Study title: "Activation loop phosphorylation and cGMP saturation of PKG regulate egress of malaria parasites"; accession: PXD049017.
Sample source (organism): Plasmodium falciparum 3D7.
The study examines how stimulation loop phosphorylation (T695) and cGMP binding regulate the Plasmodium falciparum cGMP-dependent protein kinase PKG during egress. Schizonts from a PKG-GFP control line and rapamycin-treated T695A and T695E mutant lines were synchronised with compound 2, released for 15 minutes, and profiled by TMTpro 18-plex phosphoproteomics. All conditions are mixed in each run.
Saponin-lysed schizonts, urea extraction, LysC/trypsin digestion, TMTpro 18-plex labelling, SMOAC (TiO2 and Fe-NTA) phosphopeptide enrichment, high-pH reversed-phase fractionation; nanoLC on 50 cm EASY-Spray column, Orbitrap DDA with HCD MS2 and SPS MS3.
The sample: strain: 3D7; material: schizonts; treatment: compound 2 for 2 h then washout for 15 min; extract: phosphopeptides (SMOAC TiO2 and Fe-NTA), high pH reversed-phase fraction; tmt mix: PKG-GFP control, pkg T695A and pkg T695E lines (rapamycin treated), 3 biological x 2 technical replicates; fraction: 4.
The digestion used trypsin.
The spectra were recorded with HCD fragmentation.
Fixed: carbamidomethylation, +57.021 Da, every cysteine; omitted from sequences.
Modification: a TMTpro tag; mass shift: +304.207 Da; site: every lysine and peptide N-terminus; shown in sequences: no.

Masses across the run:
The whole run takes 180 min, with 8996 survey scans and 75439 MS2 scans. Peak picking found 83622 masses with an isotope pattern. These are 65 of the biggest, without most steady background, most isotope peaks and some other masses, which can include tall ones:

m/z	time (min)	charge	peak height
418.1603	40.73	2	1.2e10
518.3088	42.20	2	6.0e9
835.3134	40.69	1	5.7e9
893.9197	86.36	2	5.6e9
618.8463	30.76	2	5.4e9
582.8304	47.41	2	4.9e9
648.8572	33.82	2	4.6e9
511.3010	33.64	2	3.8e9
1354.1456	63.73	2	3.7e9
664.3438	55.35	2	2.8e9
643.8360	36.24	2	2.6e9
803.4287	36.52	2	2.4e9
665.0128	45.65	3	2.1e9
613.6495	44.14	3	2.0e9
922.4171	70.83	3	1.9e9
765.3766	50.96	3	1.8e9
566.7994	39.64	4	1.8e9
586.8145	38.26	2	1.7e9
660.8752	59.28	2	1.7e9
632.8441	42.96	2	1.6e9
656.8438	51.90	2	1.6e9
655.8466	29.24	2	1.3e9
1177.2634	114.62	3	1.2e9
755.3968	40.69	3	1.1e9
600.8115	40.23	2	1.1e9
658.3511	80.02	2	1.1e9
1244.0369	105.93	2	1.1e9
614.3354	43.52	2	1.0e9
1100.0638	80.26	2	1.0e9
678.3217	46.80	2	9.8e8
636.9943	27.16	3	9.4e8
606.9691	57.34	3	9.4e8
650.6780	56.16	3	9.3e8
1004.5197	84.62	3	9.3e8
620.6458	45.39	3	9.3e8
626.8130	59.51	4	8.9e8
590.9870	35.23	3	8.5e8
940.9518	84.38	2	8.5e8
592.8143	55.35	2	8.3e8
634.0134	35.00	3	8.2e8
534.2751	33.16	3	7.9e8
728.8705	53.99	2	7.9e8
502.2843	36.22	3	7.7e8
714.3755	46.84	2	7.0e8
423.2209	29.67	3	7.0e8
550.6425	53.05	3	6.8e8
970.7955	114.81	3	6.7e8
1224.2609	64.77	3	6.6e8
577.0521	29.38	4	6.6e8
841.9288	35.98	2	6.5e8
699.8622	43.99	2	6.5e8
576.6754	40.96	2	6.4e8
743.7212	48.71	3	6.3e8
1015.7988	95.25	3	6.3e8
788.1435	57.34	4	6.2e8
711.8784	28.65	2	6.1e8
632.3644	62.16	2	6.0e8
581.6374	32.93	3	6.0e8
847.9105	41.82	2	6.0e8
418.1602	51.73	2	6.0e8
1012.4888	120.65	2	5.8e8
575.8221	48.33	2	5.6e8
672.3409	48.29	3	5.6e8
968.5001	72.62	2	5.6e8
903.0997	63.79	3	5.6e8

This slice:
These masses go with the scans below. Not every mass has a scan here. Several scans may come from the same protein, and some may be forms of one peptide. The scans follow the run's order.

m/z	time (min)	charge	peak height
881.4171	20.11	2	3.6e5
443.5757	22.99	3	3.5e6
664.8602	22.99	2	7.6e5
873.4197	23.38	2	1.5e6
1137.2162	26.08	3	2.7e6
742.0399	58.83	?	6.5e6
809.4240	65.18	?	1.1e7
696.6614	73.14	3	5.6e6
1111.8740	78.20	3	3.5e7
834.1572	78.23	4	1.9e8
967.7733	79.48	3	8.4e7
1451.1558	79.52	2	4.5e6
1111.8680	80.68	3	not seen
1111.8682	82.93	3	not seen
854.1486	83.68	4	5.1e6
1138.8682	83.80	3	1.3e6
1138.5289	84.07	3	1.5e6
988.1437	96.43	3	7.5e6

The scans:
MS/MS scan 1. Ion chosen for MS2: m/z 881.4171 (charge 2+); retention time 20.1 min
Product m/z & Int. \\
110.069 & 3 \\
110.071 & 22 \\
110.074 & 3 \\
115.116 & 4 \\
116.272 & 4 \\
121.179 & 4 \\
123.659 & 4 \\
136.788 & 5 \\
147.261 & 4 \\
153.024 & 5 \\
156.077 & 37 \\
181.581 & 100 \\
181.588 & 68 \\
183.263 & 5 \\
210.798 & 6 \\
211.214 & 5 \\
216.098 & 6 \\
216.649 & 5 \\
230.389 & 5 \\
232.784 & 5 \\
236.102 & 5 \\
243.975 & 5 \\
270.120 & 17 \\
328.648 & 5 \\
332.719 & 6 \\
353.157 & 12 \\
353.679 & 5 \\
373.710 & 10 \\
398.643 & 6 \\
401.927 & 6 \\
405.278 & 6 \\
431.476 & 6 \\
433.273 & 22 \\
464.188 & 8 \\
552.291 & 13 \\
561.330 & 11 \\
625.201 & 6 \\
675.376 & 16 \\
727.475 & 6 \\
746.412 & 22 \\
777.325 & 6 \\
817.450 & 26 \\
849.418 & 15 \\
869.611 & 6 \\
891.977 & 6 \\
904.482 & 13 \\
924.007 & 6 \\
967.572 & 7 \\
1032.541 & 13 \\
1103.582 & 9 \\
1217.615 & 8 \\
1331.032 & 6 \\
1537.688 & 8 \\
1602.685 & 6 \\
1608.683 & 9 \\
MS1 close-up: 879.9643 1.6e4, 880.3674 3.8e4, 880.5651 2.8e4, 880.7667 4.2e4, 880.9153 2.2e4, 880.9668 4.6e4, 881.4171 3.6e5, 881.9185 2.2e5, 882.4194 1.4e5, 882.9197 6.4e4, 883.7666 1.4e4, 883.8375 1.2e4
Shortlist:
1. QQNAASQANQM(ox)NH	99%
Annotation:
ion	m/z
imm. H	110.07
y1	156.08
y2	270.12
y3-CH4SO	353.16
a1	405.28
b1	433.27
y8-H2O++	464.19
b2	561.33
b3	675.38
b4	746.41
b5	817.45
p-CH4SO++	849.42
b6	904.48
b7	1032.54
b8	1103.58
b9	1217.62

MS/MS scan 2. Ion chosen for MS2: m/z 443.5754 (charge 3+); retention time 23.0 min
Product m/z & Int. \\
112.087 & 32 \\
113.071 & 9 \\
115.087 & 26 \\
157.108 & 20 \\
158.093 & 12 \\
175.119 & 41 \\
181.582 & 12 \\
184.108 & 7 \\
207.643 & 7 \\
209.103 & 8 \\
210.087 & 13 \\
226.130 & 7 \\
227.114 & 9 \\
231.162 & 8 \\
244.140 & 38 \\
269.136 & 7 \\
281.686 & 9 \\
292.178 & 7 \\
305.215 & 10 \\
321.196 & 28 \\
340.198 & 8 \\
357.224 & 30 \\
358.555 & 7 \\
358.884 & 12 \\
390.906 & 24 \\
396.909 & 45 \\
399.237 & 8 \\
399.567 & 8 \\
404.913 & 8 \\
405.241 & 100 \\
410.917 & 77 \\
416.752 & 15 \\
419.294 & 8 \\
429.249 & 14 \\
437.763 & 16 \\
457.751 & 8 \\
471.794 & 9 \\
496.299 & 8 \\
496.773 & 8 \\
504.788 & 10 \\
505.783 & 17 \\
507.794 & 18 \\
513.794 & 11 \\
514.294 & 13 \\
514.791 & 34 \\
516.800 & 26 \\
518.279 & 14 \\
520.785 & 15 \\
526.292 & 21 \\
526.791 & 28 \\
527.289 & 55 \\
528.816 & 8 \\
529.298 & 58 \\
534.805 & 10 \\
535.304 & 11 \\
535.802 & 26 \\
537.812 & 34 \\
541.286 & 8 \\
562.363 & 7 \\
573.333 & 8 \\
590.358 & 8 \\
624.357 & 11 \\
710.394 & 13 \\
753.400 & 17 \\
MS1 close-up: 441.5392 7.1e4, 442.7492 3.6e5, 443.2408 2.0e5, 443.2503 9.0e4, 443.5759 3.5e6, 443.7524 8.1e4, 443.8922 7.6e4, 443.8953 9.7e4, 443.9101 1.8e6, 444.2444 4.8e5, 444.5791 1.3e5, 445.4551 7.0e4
Shortlist:
1. REQRLS(ph)R	85%
Annotation:
ion	m/z
imm. R-NH3	112.09
y1-H2O	157.11
y1-NH3	158.09
y1	175.12
b1++	231.16
y2-H3PO4	244.14
cleaved tag	305.22
y5-H3PO4++	321.20
y3-H3PO4	357.22
p-H3PO4+++	410.92
b4-NH3++	429.25
b4++	437.76
b6-H3PO4++	528.82
a2	562.36
b2-NH3	573.33
b2	590.36

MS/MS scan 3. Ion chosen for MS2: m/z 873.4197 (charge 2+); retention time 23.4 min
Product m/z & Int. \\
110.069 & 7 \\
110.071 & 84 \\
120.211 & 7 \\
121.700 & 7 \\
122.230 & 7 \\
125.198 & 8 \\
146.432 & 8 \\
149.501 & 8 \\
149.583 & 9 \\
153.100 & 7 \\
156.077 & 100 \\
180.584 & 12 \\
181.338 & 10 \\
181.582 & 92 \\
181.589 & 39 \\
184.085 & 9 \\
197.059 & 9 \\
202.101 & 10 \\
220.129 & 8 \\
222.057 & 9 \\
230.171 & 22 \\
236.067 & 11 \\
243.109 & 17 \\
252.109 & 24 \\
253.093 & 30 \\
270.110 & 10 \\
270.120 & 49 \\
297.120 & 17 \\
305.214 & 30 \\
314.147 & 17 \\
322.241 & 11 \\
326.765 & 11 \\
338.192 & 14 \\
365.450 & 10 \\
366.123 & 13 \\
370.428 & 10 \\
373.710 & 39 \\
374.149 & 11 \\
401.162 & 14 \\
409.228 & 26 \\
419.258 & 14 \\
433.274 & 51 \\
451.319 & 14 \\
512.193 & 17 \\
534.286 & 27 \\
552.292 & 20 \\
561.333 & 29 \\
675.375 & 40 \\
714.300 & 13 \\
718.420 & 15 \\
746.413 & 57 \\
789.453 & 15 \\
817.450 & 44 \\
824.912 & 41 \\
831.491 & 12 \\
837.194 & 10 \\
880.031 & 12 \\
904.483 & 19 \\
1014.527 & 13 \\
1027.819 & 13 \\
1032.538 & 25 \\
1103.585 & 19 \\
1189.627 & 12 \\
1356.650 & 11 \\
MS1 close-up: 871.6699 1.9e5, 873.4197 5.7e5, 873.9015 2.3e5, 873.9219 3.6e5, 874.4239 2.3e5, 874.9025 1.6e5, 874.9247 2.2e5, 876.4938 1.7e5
Compared with scan 1, this peptide measures about 15.99 Da lighter. Shared peaks include that scan's b3, b4, b5, b6, b7, b8, y1 and y2.
Shortlist:
1. QQNAASQANQMNH	99%
Annotation:
ion	m/z
imm. H	110.07
y1	156.08
internal QN	243.11
y2-H2O	252.11
y2-NH3	253.09
y2	270.12
cleaved tag	305.21
internal QNA	314.15
internal NQM	374.15
y3	401.16
b1	433.27
y4-NH3	512.19
b2	561.33
b3	675.38
y6	714.30
a4	718.42
b4	746.41
a5	789.45
b5	817.45
b6	904.48
b7-H2O	1014.53
b7	1032.54
b8	1103.59

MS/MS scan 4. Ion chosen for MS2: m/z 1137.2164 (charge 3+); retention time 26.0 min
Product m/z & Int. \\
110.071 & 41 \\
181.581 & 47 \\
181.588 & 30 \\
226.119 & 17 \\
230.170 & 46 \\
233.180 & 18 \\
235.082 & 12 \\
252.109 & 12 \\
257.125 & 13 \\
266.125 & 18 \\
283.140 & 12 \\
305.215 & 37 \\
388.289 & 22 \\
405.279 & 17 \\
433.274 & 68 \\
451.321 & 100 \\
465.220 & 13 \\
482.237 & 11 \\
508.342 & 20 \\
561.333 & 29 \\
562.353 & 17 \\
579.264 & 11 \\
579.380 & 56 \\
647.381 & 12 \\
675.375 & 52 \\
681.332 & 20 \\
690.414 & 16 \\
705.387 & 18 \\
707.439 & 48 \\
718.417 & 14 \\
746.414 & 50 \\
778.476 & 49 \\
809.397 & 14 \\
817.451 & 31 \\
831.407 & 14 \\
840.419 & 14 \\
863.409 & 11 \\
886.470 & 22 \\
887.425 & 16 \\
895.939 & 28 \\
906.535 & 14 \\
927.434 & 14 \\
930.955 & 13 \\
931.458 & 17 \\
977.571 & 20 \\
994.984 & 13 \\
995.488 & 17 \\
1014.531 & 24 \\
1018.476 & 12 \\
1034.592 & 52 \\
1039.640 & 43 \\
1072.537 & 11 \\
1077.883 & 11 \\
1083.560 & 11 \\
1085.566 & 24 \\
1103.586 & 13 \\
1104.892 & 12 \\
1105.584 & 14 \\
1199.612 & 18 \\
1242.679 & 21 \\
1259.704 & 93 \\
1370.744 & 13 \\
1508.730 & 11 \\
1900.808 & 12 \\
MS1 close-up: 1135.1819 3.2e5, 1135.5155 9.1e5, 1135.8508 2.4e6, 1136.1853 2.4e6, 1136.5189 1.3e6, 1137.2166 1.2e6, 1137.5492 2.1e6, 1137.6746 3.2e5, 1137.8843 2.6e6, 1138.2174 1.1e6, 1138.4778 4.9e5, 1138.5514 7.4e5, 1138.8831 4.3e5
Compared with scan 1, this peptide measures about 1647.81 Da heavier. The peaks in common include scan 1's b1, b2, b3, b4 and b5.
Shortlist:
1. QQNAAS(ph)QANQM(ox)NHQAQPQGAQAQQK	99%
Annotation:
ion	m/z
imm. H	110.07
internal QP	226.12
internal NH	252.11
internal QQ	257.13
internal HQ	266.13
internal PQG	283.14
cleaved tag	305.22
a1	405.28
b1	433.27
y1	451.32
internal HQAQ	465.22
internal PQGAQ	482.24
b2	561.33
y2-NH3	562.35
y2	579.38
a3	647.38
b3	675.38
y3-NH3	690.41
y3	707.44
a4	718.42
b4	746.41
y4	778.48
b5	817.45
b13-H3PO4++	863.41
b6-H3PO4	886.47
y5	906.54
b14-H3PO4++	927.43
y6	977.57
b7-H3PO4	1014.53
y7	1034.59
b8-H3PO4	1085.57
b9-H3PO4	1199.61
y9-NH3	1242.68
y9	1259.70
y10-NH3	1370.74

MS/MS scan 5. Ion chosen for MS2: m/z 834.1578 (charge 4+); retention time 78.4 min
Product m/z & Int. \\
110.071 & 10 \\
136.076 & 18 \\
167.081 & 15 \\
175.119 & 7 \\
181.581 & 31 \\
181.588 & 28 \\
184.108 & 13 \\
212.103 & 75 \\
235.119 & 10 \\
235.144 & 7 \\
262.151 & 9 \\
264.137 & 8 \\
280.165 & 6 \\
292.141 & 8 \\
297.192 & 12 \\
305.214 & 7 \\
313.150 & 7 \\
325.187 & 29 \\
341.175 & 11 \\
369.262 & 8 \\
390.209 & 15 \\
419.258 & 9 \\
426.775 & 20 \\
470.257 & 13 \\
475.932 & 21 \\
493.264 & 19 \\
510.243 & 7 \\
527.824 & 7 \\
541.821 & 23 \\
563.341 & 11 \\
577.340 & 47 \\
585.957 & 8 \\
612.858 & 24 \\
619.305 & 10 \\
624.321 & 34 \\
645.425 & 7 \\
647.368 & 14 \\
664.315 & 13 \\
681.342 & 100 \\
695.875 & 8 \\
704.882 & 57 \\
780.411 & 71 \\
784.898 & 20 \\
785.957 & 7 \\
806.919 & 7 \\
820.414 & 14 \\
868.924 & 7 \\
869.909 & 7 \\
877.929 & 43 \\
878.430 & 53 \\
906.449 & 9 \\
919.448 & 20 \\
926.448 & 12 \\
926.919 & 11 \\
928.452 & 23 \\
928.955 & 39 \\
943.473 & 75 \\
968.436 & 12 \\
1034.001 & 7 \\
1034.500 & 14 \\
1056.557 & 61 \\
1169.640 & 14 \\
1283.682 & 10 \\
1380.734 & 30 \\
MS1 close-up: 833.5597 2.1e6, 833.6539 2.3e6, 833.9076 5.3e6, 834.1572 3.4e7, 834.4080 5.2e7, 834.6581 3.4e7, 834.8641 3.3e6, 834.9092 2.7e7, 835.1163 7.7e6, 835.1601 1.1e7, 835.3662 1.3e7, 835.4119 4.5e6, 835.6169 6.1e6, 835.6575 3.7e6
Shortlist:
1. KDETAAS(ph)DCADTPNILYVGPHQSR	99%
Annotation:
ion	m/z
imm. H	110.07
imm. Y	136.08
y1	175.12
internal PN-CO	184.11
internal PN	212.10
internal PH	235.12
y2	262.15
y4++	264.14
internal GPH	292.14
cleaved tag	305.21
internal TPN	313.15
internal PNI	325.19
y6++	341.18
b1++	369.26
y3	390.21
b2++	426.78
y4-NH3	510.24
b4++	541.82
b5++	577.34
b6++	612.86
y5	624.32
b7-H3PO4++	647.37
y6-NH3	664.32
y6	681.34
b8-H3PO4++	704.88
y7	780.41
b9-H3PO4++	784.90
b10-H3PO4++	820.41
b11-H3PO4++	877.93
b11-H3PO4++ M+1	878.43
y8-NH3	926.45
b11++	926.92
b12-H3PO4++	928.45
b12-H3PO4++ M+1	928.96
y8	943.47
b12-H2O++	968.44
b14-H3PO4++	1034.00
b14-H3PO4++ M+1	1034.50
y9	1056.56
y10	1169.64
y11	1283.68
y12	1380.73

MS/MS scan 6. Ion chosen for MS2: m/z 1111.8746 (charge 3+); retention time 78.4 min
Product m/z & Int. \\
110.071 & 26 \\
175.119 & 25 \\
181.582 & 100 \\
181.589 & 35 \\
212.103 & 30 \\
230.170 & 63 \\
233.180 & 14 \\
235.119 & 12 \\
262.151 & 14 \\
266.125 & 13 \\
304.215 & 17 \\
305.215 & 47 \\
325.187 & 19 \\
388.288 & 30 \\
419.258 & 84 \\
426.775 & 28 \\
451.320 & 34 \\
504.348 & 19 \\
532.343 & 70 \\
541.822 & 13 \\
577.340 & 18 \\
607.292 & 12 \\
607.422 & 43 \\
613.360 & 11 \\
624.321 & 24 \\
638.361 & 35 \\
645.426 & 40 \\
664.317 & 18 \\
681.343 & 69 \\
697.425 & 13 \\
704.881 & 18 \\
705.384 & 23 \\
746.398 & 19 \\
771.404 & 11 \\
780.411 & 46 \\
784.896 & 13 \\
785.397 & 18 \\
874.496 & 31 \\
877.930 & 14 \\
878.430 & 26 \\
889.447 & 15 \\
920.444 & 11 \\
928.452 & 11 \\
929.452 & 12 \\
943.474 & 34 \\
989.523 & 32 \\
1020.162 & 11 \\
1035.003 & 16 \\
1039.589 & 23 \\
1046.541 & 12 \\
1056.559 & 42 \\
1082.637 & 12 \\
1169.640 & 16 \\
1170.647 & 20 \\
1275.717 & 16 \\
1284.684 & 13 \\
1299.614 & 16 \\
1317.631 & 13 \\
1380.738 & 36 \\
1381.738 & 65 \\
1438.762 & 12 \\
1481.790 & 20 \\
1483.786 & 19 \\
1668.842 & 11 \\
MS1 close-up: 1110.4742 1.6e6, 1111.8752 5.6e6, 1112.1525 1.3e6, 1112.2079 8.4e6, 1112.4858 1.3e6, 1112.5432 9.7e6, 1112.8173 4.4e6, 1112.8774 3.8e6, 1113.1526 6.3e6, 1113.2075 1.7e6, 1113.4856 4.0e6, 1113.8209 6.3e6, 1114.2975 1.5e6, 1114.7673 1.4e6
The same neutral mass as scan 5, in a different charge state and at about the same time. The peaks in common include scan 5's y2, y5, y6, y7, y8, y9, y10 and y12.
Shortlist:
1. KDETAAS(ph)DCADTPNILYVGPHQSR	99%
Annotation:
ion	m/z
imm. H	110.07
y1	175.12
y2	262.15
cleaved tag	305.22
internal PNI	325.19
b2++	426.78
b4++	541.82
b5++	577.34
y5-NH3	607.29
y5	624.32
y6-NH3	664.32
y6	681.34
b8-H3PO4++	704.88
b8-H3PO4++ M+1	705.38
y7	780.41
b9-H3PO4++	784.90
b9-H3PO4++ M+1	785.40
b11-H3PO4++	877.93
b11-H3PO4++ M+1	878.43
b12-H3PO4++	928.45
y8	943.47
y9	1056.56
b4	1082.64
y10	1169.64
y10 M+1	1170.65
y12	1380.74
y13	1481.79

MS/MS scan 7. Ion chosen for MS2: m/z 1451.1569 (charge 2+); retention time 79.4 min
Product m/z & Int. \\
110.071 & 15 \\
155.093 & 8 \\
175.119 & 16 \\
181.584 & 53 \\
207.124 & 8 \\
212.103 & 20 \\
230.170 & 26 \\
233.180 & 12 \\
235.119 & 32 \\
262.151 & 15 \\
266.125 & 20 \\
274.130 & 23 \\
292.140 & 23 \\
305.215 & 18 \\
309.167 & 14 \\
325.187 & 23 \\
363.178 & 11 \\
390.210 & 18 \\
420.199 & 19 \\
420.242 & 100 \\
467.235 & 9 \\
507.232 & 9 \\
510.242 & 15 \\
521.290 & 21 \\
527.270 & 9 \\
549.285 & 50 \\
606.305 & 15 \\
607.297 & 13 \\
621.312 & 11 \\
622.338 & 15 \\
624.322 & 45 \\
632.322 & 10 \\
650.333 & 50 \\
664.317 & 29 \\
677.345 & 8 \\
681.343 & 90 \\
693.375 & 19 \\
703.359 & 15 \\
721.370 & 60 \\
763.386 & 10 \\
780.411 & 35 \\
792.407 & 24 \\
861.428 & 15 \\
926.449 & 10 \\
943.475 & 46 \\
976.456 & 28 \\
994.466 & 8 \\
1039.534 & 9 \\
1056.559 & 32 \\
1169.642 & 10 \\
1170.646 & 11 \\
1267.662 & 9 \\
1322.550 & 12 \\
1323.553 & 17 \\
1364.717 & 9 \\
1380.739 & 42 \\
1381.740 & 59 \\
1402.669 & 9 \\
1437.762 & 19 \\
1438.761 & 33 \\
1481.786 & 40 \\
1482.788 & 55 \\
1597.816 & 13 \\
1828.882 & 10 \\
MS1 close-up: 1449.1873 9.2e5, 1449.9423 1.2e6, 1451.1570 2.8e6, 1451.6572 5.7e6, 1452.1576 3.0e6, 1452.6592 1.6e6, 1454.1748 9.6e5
Against scan 6, this peptide measures about 432.30 Da lighter. The peaks in common include that scan's y5, y6, y7, y8, y9, y10, y12 and y13. Moved by the same mass: scan 6's b4 to 650.33 (b3 here).
Shortlist:
1. DETAAS(ph)DCADTPNILYVGPHQSR	95%
2. DETAASDCADT(ph)PNILYVGPHQSR	5%
Localization is not certain.
Annotation for the leading candidate:
ion	m/z
imm. H	110.07
y1	175.12
internal PH-CO	207.12
internal PN	212.10
internal PH	235.12
y2	262.15
internal HQ	266.13
internal GPH	292.14
cleaved tag	305.22
internal PNI	325.19
internal PHQ	363.18
y3	390.21
internal GPHQ	420.20
b1	420.24
y4-NH3	510.24
a2	521.29
y4	527.27
b2	549.29
y5-H2O	606.31
y5-NH3	607.30
a3	622.34
y5	624.32
b3-H2O	632.32
b3	650.33
y6-NH3	664.32
y6	681.34
a4	693.38
b4-H2O	703.36
b4	721.37
y7-NH3	763.39
y7	780.41
b5	792.41
b6-H3PO4	861.43
y8-NH3	926.45
y8	943.48
b7-H3PO4	976.46
y9-NH3	1039.53
y9	1056.56
y10	1169.64
y10 M+1	1170.65
b10-H3PO4	1322.55
b10-H3PO4 M+1	1323.55
y12	1380.74
y12 M+1	1381.74
y13	1481.79
y13 M+1	1482.79

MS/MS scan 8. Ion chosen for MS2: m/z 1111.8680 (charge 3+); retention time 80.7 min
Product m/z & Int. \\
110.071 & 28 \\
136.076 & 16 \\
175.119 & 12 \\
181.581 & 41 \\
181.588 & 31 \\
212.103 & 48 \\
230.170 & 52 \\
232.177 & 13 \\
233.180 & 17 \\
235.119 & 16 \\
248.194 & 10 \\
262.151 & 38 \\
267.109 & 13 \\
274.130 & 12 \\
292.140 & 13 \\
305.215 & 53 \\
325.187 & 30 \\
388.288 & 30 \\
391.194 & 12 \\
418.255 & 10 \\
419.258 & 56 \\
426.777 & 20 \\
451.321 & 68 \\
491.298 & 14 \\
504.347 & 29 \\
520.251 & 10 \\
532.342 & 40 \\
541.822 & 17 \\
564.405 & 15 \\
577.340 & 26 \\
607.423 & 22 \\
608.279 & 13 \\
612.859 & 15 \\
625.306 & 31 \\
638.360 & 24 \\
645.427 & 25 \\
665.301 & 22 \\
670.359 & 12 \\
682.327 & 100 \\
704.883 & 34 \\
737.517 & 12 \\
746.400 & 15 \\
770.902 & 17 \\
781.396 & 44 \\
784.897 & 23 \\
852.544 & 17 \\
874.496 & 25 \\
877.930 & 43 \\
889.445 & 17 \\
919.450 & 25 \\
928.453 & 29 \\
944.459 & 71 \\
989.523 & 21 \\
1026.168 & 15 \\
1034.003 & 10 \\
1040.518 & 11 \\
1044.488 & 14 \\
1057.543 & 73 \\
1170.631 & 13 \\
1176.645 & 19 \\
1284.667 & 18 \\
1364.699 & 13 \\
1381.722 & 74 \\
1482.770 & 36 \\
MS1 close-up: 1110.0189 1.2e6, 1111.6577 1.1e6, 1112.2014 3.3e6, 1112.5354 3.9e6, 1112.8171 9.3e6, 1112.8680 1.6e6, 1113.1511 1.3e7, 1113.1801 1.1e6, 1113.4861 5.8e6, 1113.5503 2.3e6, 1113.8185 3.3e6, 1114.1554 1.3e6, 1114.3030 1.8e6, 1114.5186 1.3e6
The same precursor as scan 6, but 2 min later. The peaks in common include scan 6's b2++, b4++, b5++, y1 and y2.
Shortlist:
1. KDETAAS(ph)DCADTPNILYVGPHQSR	90%
Annotation:
ion	m/z
imm. H	110.07
imm. Y	136.08
y1	175.12
y2	262.15
internal GPH	292.14
cleaved tag	305.22
internal PNI	325.19
b2++	426.78
b3++	491.30
b4++	541.82
b5++	577.34
b6++	612.86
b8-H3PO4++	704.88
b1	737.52
b9-H3PO4++	784.90
b2	852.54
b11-H3PO4++	877.93
b12-H3PO4++	928.45
b14-H3PO4++	1034.00

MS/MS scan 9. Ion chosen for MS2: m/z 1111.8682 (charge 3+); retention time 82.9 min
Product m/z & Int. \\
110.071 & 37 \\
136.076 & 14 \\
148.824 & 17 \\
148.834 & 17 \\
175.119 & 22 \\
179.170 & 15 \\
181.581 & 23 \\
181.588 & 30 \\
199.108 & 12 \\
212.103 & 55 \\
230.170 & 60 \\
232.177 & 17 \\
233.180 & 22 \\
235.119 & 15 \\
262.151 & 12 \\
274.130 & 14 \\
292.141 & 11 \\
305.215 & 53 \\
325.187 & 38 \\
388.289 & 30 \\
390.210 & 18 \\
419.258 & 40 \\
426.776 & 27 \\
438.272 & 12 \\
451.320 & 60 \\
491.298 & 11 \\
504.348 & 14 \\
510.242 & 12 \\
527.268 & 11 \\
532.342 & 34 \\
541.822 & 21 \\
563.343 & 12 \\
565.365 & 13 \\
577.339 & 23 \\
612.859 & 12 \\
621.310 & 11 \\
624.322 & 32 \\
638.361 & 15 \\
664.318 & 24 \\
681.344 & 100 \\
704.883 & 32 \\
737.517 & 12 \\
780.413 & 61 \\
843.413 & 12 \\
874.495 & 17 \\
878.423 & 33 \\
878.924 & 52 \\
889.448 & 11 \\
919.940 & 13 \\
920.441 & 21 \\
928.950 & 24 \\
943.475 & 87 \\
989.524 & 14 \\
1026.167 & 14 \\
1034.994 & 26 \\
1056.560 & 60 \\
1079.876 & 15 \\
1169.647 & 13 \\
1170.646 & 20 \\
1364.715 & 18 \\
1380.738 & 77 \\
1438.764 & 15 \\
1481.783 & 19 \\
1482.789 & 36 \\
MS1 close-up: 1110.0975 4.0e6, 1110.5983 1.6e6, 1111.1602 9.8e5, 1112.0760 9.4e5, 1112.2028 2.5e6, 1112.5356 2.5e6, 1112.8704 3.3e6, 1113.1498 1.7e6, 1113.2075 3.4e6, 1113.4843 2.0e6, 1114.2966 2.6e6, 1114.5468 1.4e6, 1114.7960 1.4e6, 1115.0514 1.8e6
Same precursor as scan 8, but 2 min later. Recurring here: scan 8's b1, b2++, b3++, b4++, b5++, b6++, y1 and y2.
Shortlist:
1. KDETAAS(ph)DCADTPNILYVGPHQSR	90%
Annotation:
ion	m/z
imm. H	110.07
imm. Y	136.08
y1	175.12
internal TP	199.11
internal PN	212.10
internal PH	235.12
y2	262.15
internal GPH	292.14
cleaved tag	305.22
internal PNI	325.19
y3	390.21
b2++	426.78
internal PNIL	438.27
b3++	491.30
y4-NH3	510.24
y4	527.27
b4++	541.82
b5++	577.34
b6++	612.86
y5	624.32
y6-NH3	664.32
y6	681.34
b8-H3PO4++	704.88
b1	737.52
y7	780.41
y8	943.48
y9	1056.56
y10	1169.65
y12	1380.74
y13	1481.78

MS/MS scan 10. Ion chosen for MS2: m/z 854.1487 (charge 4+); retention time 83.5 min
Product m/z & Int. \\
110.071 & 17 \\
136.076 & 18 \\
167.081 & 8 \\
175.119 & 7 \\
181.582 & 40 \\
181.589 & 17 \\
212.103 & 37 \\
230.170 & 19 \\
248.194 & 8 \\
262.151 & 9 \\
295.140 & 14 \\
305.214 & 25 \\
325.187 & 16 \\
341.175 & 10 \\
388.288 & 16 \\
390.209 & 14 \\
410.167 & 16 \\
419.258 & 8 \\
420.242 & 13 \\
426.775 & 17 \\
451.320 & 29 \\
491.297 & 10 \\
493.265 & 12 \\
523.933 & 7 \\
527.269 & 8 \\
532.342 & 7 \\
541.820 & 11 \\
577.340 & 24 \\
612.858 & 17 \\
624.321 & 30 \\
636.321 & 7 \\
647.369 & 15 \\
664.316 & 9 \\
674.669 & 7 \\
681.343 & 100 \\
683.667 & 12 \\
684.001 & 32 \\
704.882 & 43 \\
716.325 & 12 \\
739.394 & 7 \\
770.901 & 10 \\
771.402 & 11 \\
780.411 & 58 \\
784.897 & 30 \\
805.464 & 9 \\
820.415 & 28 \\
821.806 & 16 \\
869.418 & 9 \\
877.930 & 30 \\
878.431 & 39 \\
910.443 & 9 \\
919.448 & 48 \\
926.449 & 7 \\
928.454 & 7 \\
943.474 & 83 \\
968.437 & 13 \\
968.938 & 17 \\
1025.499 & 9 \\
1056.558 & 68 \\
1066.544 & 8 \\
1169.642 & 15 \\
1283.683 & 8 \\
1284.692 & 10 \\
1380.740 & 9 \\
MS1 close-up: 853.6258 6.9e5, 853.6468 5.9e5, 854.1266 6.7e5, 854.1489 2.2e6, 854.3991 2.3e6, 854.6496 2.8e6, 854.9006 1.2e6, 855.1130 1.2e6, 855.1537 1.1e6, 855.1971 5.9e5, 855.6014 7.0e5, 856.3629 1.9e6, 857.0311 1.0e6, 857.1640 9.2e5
Compared with scan 5, this peptide measures about 79.96 Da heavier. Shared peaks include that scan's y6, y6++, y7, y8, y9, y10, y11 and y12.
Shortlist:
1. KDETAAS(ph)DCADT(ph)PNILYVGPHQSR	99%
Annotation:
ion	m/z
imm. H	110.07
imm. Y	136.08
y1	175.12
internal PN	212.10
y2	262.15
cleaved tag	305.21
internal PNI	325.19
y6++	341.18
y3	390.21
b2++	426.78
b3++	491.30
y4	527.27
b4++	541.82
b5++	577.34
b6++	612.86
y5	624.32
b7-H3PO4++	647.37
y6-NH3	664.32
y6	681.34
b8-H3PO4++	704.88
y7	780.41
b9-H3PO4++	784.90
b10-H3PO4++	820.42
b11-H3PO4++	877.93
b11-H3PO4++ M+1	878.43
y8-NH3	926.45
y8	943.47
b12-H3PO4++	968.44
b12-H3PO4++ M+1	968.94
y9	1056.56
y10	1169.64
y11	1283.68
y11 M+1	1284.69
y12	1380.74

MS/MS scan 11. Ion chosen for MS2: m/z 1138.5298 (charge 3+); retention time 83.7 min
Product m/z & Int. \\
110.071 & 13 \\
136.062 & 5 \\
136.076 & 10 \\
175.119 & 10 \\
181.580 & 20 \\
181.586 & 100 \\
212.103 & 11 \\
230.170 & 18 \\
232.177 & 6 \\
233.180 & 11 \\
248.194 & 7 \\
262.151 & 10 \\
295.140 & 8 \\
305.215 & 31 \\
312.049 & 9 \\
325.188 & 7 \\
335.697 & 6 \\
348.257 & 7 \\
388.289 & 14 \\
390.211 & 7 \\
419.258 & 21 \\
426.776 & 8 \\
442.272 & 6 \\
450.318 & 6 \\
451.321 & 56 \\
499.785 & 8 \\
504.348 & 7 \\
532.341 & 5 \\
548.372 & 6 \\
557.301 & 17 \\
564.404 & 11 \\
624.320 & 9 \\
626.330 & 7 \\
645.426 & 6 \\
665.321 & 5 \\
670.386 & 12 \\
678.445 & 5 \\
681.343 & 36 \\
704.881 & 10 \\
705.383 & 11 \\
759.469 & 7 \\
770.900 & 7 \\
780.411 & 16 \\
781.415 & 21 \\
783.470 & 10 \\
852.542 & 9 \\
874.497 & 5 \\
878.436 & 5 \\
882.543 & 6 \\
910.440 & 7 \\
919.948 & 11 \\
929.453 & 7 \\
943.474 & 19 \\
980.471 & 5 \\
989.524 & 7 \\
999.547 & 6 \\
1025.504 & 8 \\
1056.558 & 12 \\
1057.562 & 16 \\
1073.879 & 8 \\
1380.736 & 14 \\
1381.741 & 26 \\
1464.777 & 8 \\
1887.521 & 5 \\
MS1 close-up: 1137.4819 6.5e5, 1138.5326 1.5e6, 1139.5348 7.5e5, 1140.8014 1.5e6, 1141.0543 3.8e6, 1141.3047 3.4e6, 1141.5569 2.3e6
Shortlist:
1. KDET(ph)AASDCADT(ph)PNILYVGPHQSR	45%
2. KDETAAS(ph)DCADT(ph)PNILYVGPHQSR	40%
Localization is not certain.
Annotation for the leading candidate:
ion	m/z
imm. H	110.07
imm. Y	136.08
y1	175.12
y2	262.15
cleaved tag	305.22
internal PNI	325.19
y3	390.21
b2++	426.78
y5	624.32
y6	681.34
b8-H3PO4++	704.88
b8-H3PO4++ M+1	705.38
y7	780.41
b2	852.54
y8	943.47
y9	1056.56
y9 M+1	1057.56
y12	1380.74

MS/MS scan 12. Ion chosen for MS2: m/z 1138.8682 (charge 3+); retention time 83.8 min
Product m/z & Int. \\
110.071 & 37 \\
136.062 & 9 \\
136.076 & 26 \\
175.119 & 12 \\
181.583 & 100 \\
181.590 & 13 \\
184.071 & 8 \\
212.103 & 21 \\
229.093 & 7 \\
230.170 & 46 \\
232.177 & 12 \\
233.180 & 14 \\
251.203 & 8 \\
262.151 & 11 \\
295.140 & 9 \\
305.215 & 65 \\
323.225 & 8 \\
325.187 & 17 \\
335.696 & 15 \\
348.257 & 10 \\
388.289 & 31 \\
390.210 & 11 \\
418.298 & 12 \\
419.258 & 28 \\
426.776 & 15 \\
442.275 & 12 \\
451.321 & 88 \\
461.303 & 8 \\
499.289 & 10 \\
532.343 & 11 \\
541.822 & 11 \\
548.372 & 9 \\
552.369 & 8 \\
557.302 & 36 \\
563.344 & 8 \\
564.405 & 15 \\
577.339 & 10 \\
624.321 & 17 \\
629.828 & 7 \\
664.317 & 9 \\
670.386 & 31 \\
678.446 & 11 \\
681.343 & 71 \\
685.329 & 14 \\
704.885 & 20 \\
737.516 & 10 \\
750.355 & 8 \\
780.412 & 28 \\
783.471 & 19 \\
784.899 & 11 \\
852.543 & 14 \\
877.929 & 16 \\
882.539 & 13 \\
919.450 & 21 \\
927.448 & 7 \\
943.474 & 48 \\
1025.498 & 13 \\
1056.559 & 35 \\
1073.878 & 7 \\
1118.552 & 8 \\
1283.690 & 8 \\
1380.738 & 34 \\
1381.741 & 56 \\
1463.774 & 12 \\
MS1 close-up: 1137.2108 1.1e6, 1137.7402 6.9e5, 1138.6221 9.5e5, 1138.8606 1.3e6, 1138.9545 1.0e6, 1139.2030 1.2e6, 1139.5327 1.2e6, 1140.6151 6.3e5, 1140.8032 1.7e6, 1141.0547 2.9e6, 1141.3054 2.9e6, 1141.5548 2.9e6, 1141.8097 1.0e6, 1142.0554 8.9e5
Shortlist:
1. KDETAAS(ph)DCADT(ph)PNILYVGPHQSR picked at isotope +1	98%
Annotation:
ion	m/z
imm. H	110.07
imm. Y	136.08
y1	175.12
y2	262.15
cleaved tag	305.22
internal PNI	325.19
y3	390.21
b2++	426.78
b4++	541.82
b5++	577.34
y5	624.32
y6-NH3	664.32
y6	681.34
b8-H3PO4++	704.89
b1	737.52
y7	780.41
b9-H3PO4++	784.90
b2	852.54
b11-H3PO4++	877.93
y8	943.47
y9	1056.56
y11	1283.69
y12	1380.74
y12 M+1	1381.74
y13-H3PO4	1463.77

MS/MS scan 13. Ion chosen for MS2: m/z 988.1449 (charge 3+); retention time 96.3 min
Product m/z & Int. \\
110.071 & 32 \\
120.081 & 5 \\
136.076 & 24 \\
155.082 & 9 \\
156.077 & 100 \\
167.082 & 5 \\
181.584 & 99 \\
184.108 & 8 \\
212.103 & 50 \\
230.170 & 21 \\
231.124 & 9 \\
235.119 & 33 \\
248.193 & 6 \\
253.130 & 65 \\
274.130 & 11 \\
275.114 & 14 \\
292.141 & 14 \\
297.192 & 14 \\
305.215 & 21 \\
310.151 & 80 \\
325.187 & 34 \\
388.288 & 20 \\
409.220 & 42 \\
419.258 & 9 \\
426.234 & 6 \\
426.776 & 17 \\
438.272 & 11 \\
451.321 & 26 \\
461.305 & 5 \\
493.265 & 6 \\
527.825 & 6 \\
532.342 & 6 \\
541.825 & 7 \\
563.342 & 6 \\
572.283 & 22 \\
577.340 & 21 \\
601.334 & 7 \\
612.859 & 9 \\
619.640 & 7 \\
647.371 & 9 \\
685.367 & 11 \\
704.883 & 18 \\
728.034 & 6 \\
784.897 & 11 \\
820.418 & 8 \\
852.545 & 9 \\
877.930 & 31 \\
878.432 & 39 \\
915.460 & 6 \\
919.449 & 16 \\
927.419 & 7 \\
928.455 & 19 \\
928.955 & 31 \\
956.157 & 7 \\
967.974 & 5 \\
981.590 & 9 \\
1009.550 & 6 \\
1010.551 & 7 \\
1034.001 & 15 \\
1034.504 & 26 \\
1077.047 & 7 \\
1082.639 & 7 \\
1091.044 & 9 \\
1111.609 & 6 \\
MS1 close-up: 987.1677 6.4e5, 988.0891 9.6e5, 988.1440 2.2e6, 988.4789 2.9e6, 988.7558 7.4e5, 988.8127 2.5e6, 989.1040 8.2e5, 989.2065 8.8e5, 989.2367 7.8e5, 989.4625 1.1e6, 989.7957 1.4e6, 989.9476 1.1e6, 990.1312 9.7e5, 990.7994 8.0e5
Against scan 8, this peptide measures about 371.17 Da lighter. Recurring here: scan 8's b2, b2++, b4++, b5++ and b6++.
Shortlist:
1. KDETAAS(ph)DCADTPNILYVGPH	99%
Annotation:
ion	m/z
imm. H	110.07
imm. Y	136.08
internal GP	155.08
y1	156.08
internal PN-CO	184.11
internal PN	212.10
y2-H2O	235.12
y2	253.13
y3-H2O	292.14
cleaved tag	305.22
y3	310.15
internal PNI	325.19
y4	409.22
internal TPNI	426.23
b2++	426.78
internal PNIL	438.27
b4++	541.83
y5	572.28
b5++	577.34
internal PNILY	601.33
b6++	612.86
b7-H3PO4++	647.37
y6	685.37
b8-H3PO4++	704.88
b9-H3PO4++	784.90
b10-H3PO4++	820.42
b2	852.55
b11-H3PO4++	877.93
b11-H3PO4++ M+1	878.43
b12-H3PO4++	928.46
b12-H3PO4++ M+1	928.96
b3	981.59
y9	1009.55
y9 M+1	1010.55
b14-H3PO4++	1034.00
b14-H3PO4++ M+1	1034.50
b4	1082.64

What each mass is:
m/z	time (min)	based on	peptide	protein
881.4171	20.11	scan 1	QQNAASQANQM(ox)NH	Polyadenylate-binding protein (Q8I5H4)
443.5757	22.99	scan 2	REQRLS(ph)R	Polyadenylate-binding protein (Q8I5H4)
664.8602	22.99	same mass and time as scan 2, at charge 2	REQRLS(ph)R	Polyadenylate-binding protein (Q8I5H4)
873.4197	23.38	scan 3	QQNAASQANQMNH	Polyadenylate-binding protein (Q8I5H4)
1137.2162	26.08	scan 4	QQNAAS(ph)QANQM(ox)NHQAQPQGAQAQQK	Polyadenylate-binding protein (Q8I5H4)
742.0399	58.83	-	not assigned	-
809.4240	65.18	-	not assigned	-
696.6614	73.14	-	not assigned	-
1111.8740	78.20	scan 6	KDETAAS(ph)DCADTPNILYVGPHQSR	Polyadenylate-binding protein (Q8I5H4)
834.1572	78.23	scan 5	KDETAAS(ph)DCADTPNILYVGPHQSR	Polyadenylate-binding protein (Q8I5H4)
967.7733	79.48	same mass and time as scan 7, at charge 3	DETAAS(ph)DCADTPNILYVGPHQSR (site uncertain)	Polyadenylate-binding protein (Q8I5H4)
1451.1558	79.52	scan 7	DETAAS(ph)DCADTPNILYVGPHQSR (site uncertain)	Polyadenylate-binding protein (Q8I5H4)
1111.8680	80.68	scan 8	KDETAAS(ph)DCADTPNILYVGPHQSR	Polyadenylate-binding protein (Q8I5H4)
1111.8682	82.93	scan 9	KDETAAS(ph)DCADTPNILYVGPHQSR	Polyadenylate-binding protein (Q8I5H4)
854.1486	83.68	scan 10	KDETAAS(ph)DCADT(ph)PNILYVGPHQSR	Polyadenylate-binding protein (Q8I5H4)
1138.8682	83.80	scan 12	KDETAAS(ph)DCADT(ph)PNILYVGPHQSR picked at isotope +1	Polyadenylate-binding protein (Q8I5H4)
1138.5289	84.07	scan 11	KDET(ph)AASDCADT(ph)PNILYVGPHQSR (site uncertain)	Polyadenylate-binding protein (Q8I5H4)
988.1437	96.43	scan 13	KDETAAS(ph)DCADTPNILYVGPH	Polyadenylate-binding protein (Q8I5H4)

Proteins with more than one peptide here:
- Scans 1, 2, 3, 4, 5, 6, 7, 8, 9, 10, 11, 12 and 13: 6 peptides of Polyadenylate-binding protein (PF3D7_1224300, Q8I5H4). These scans cover residues 402-425, 528-534 and 727-751 of its 875 residues.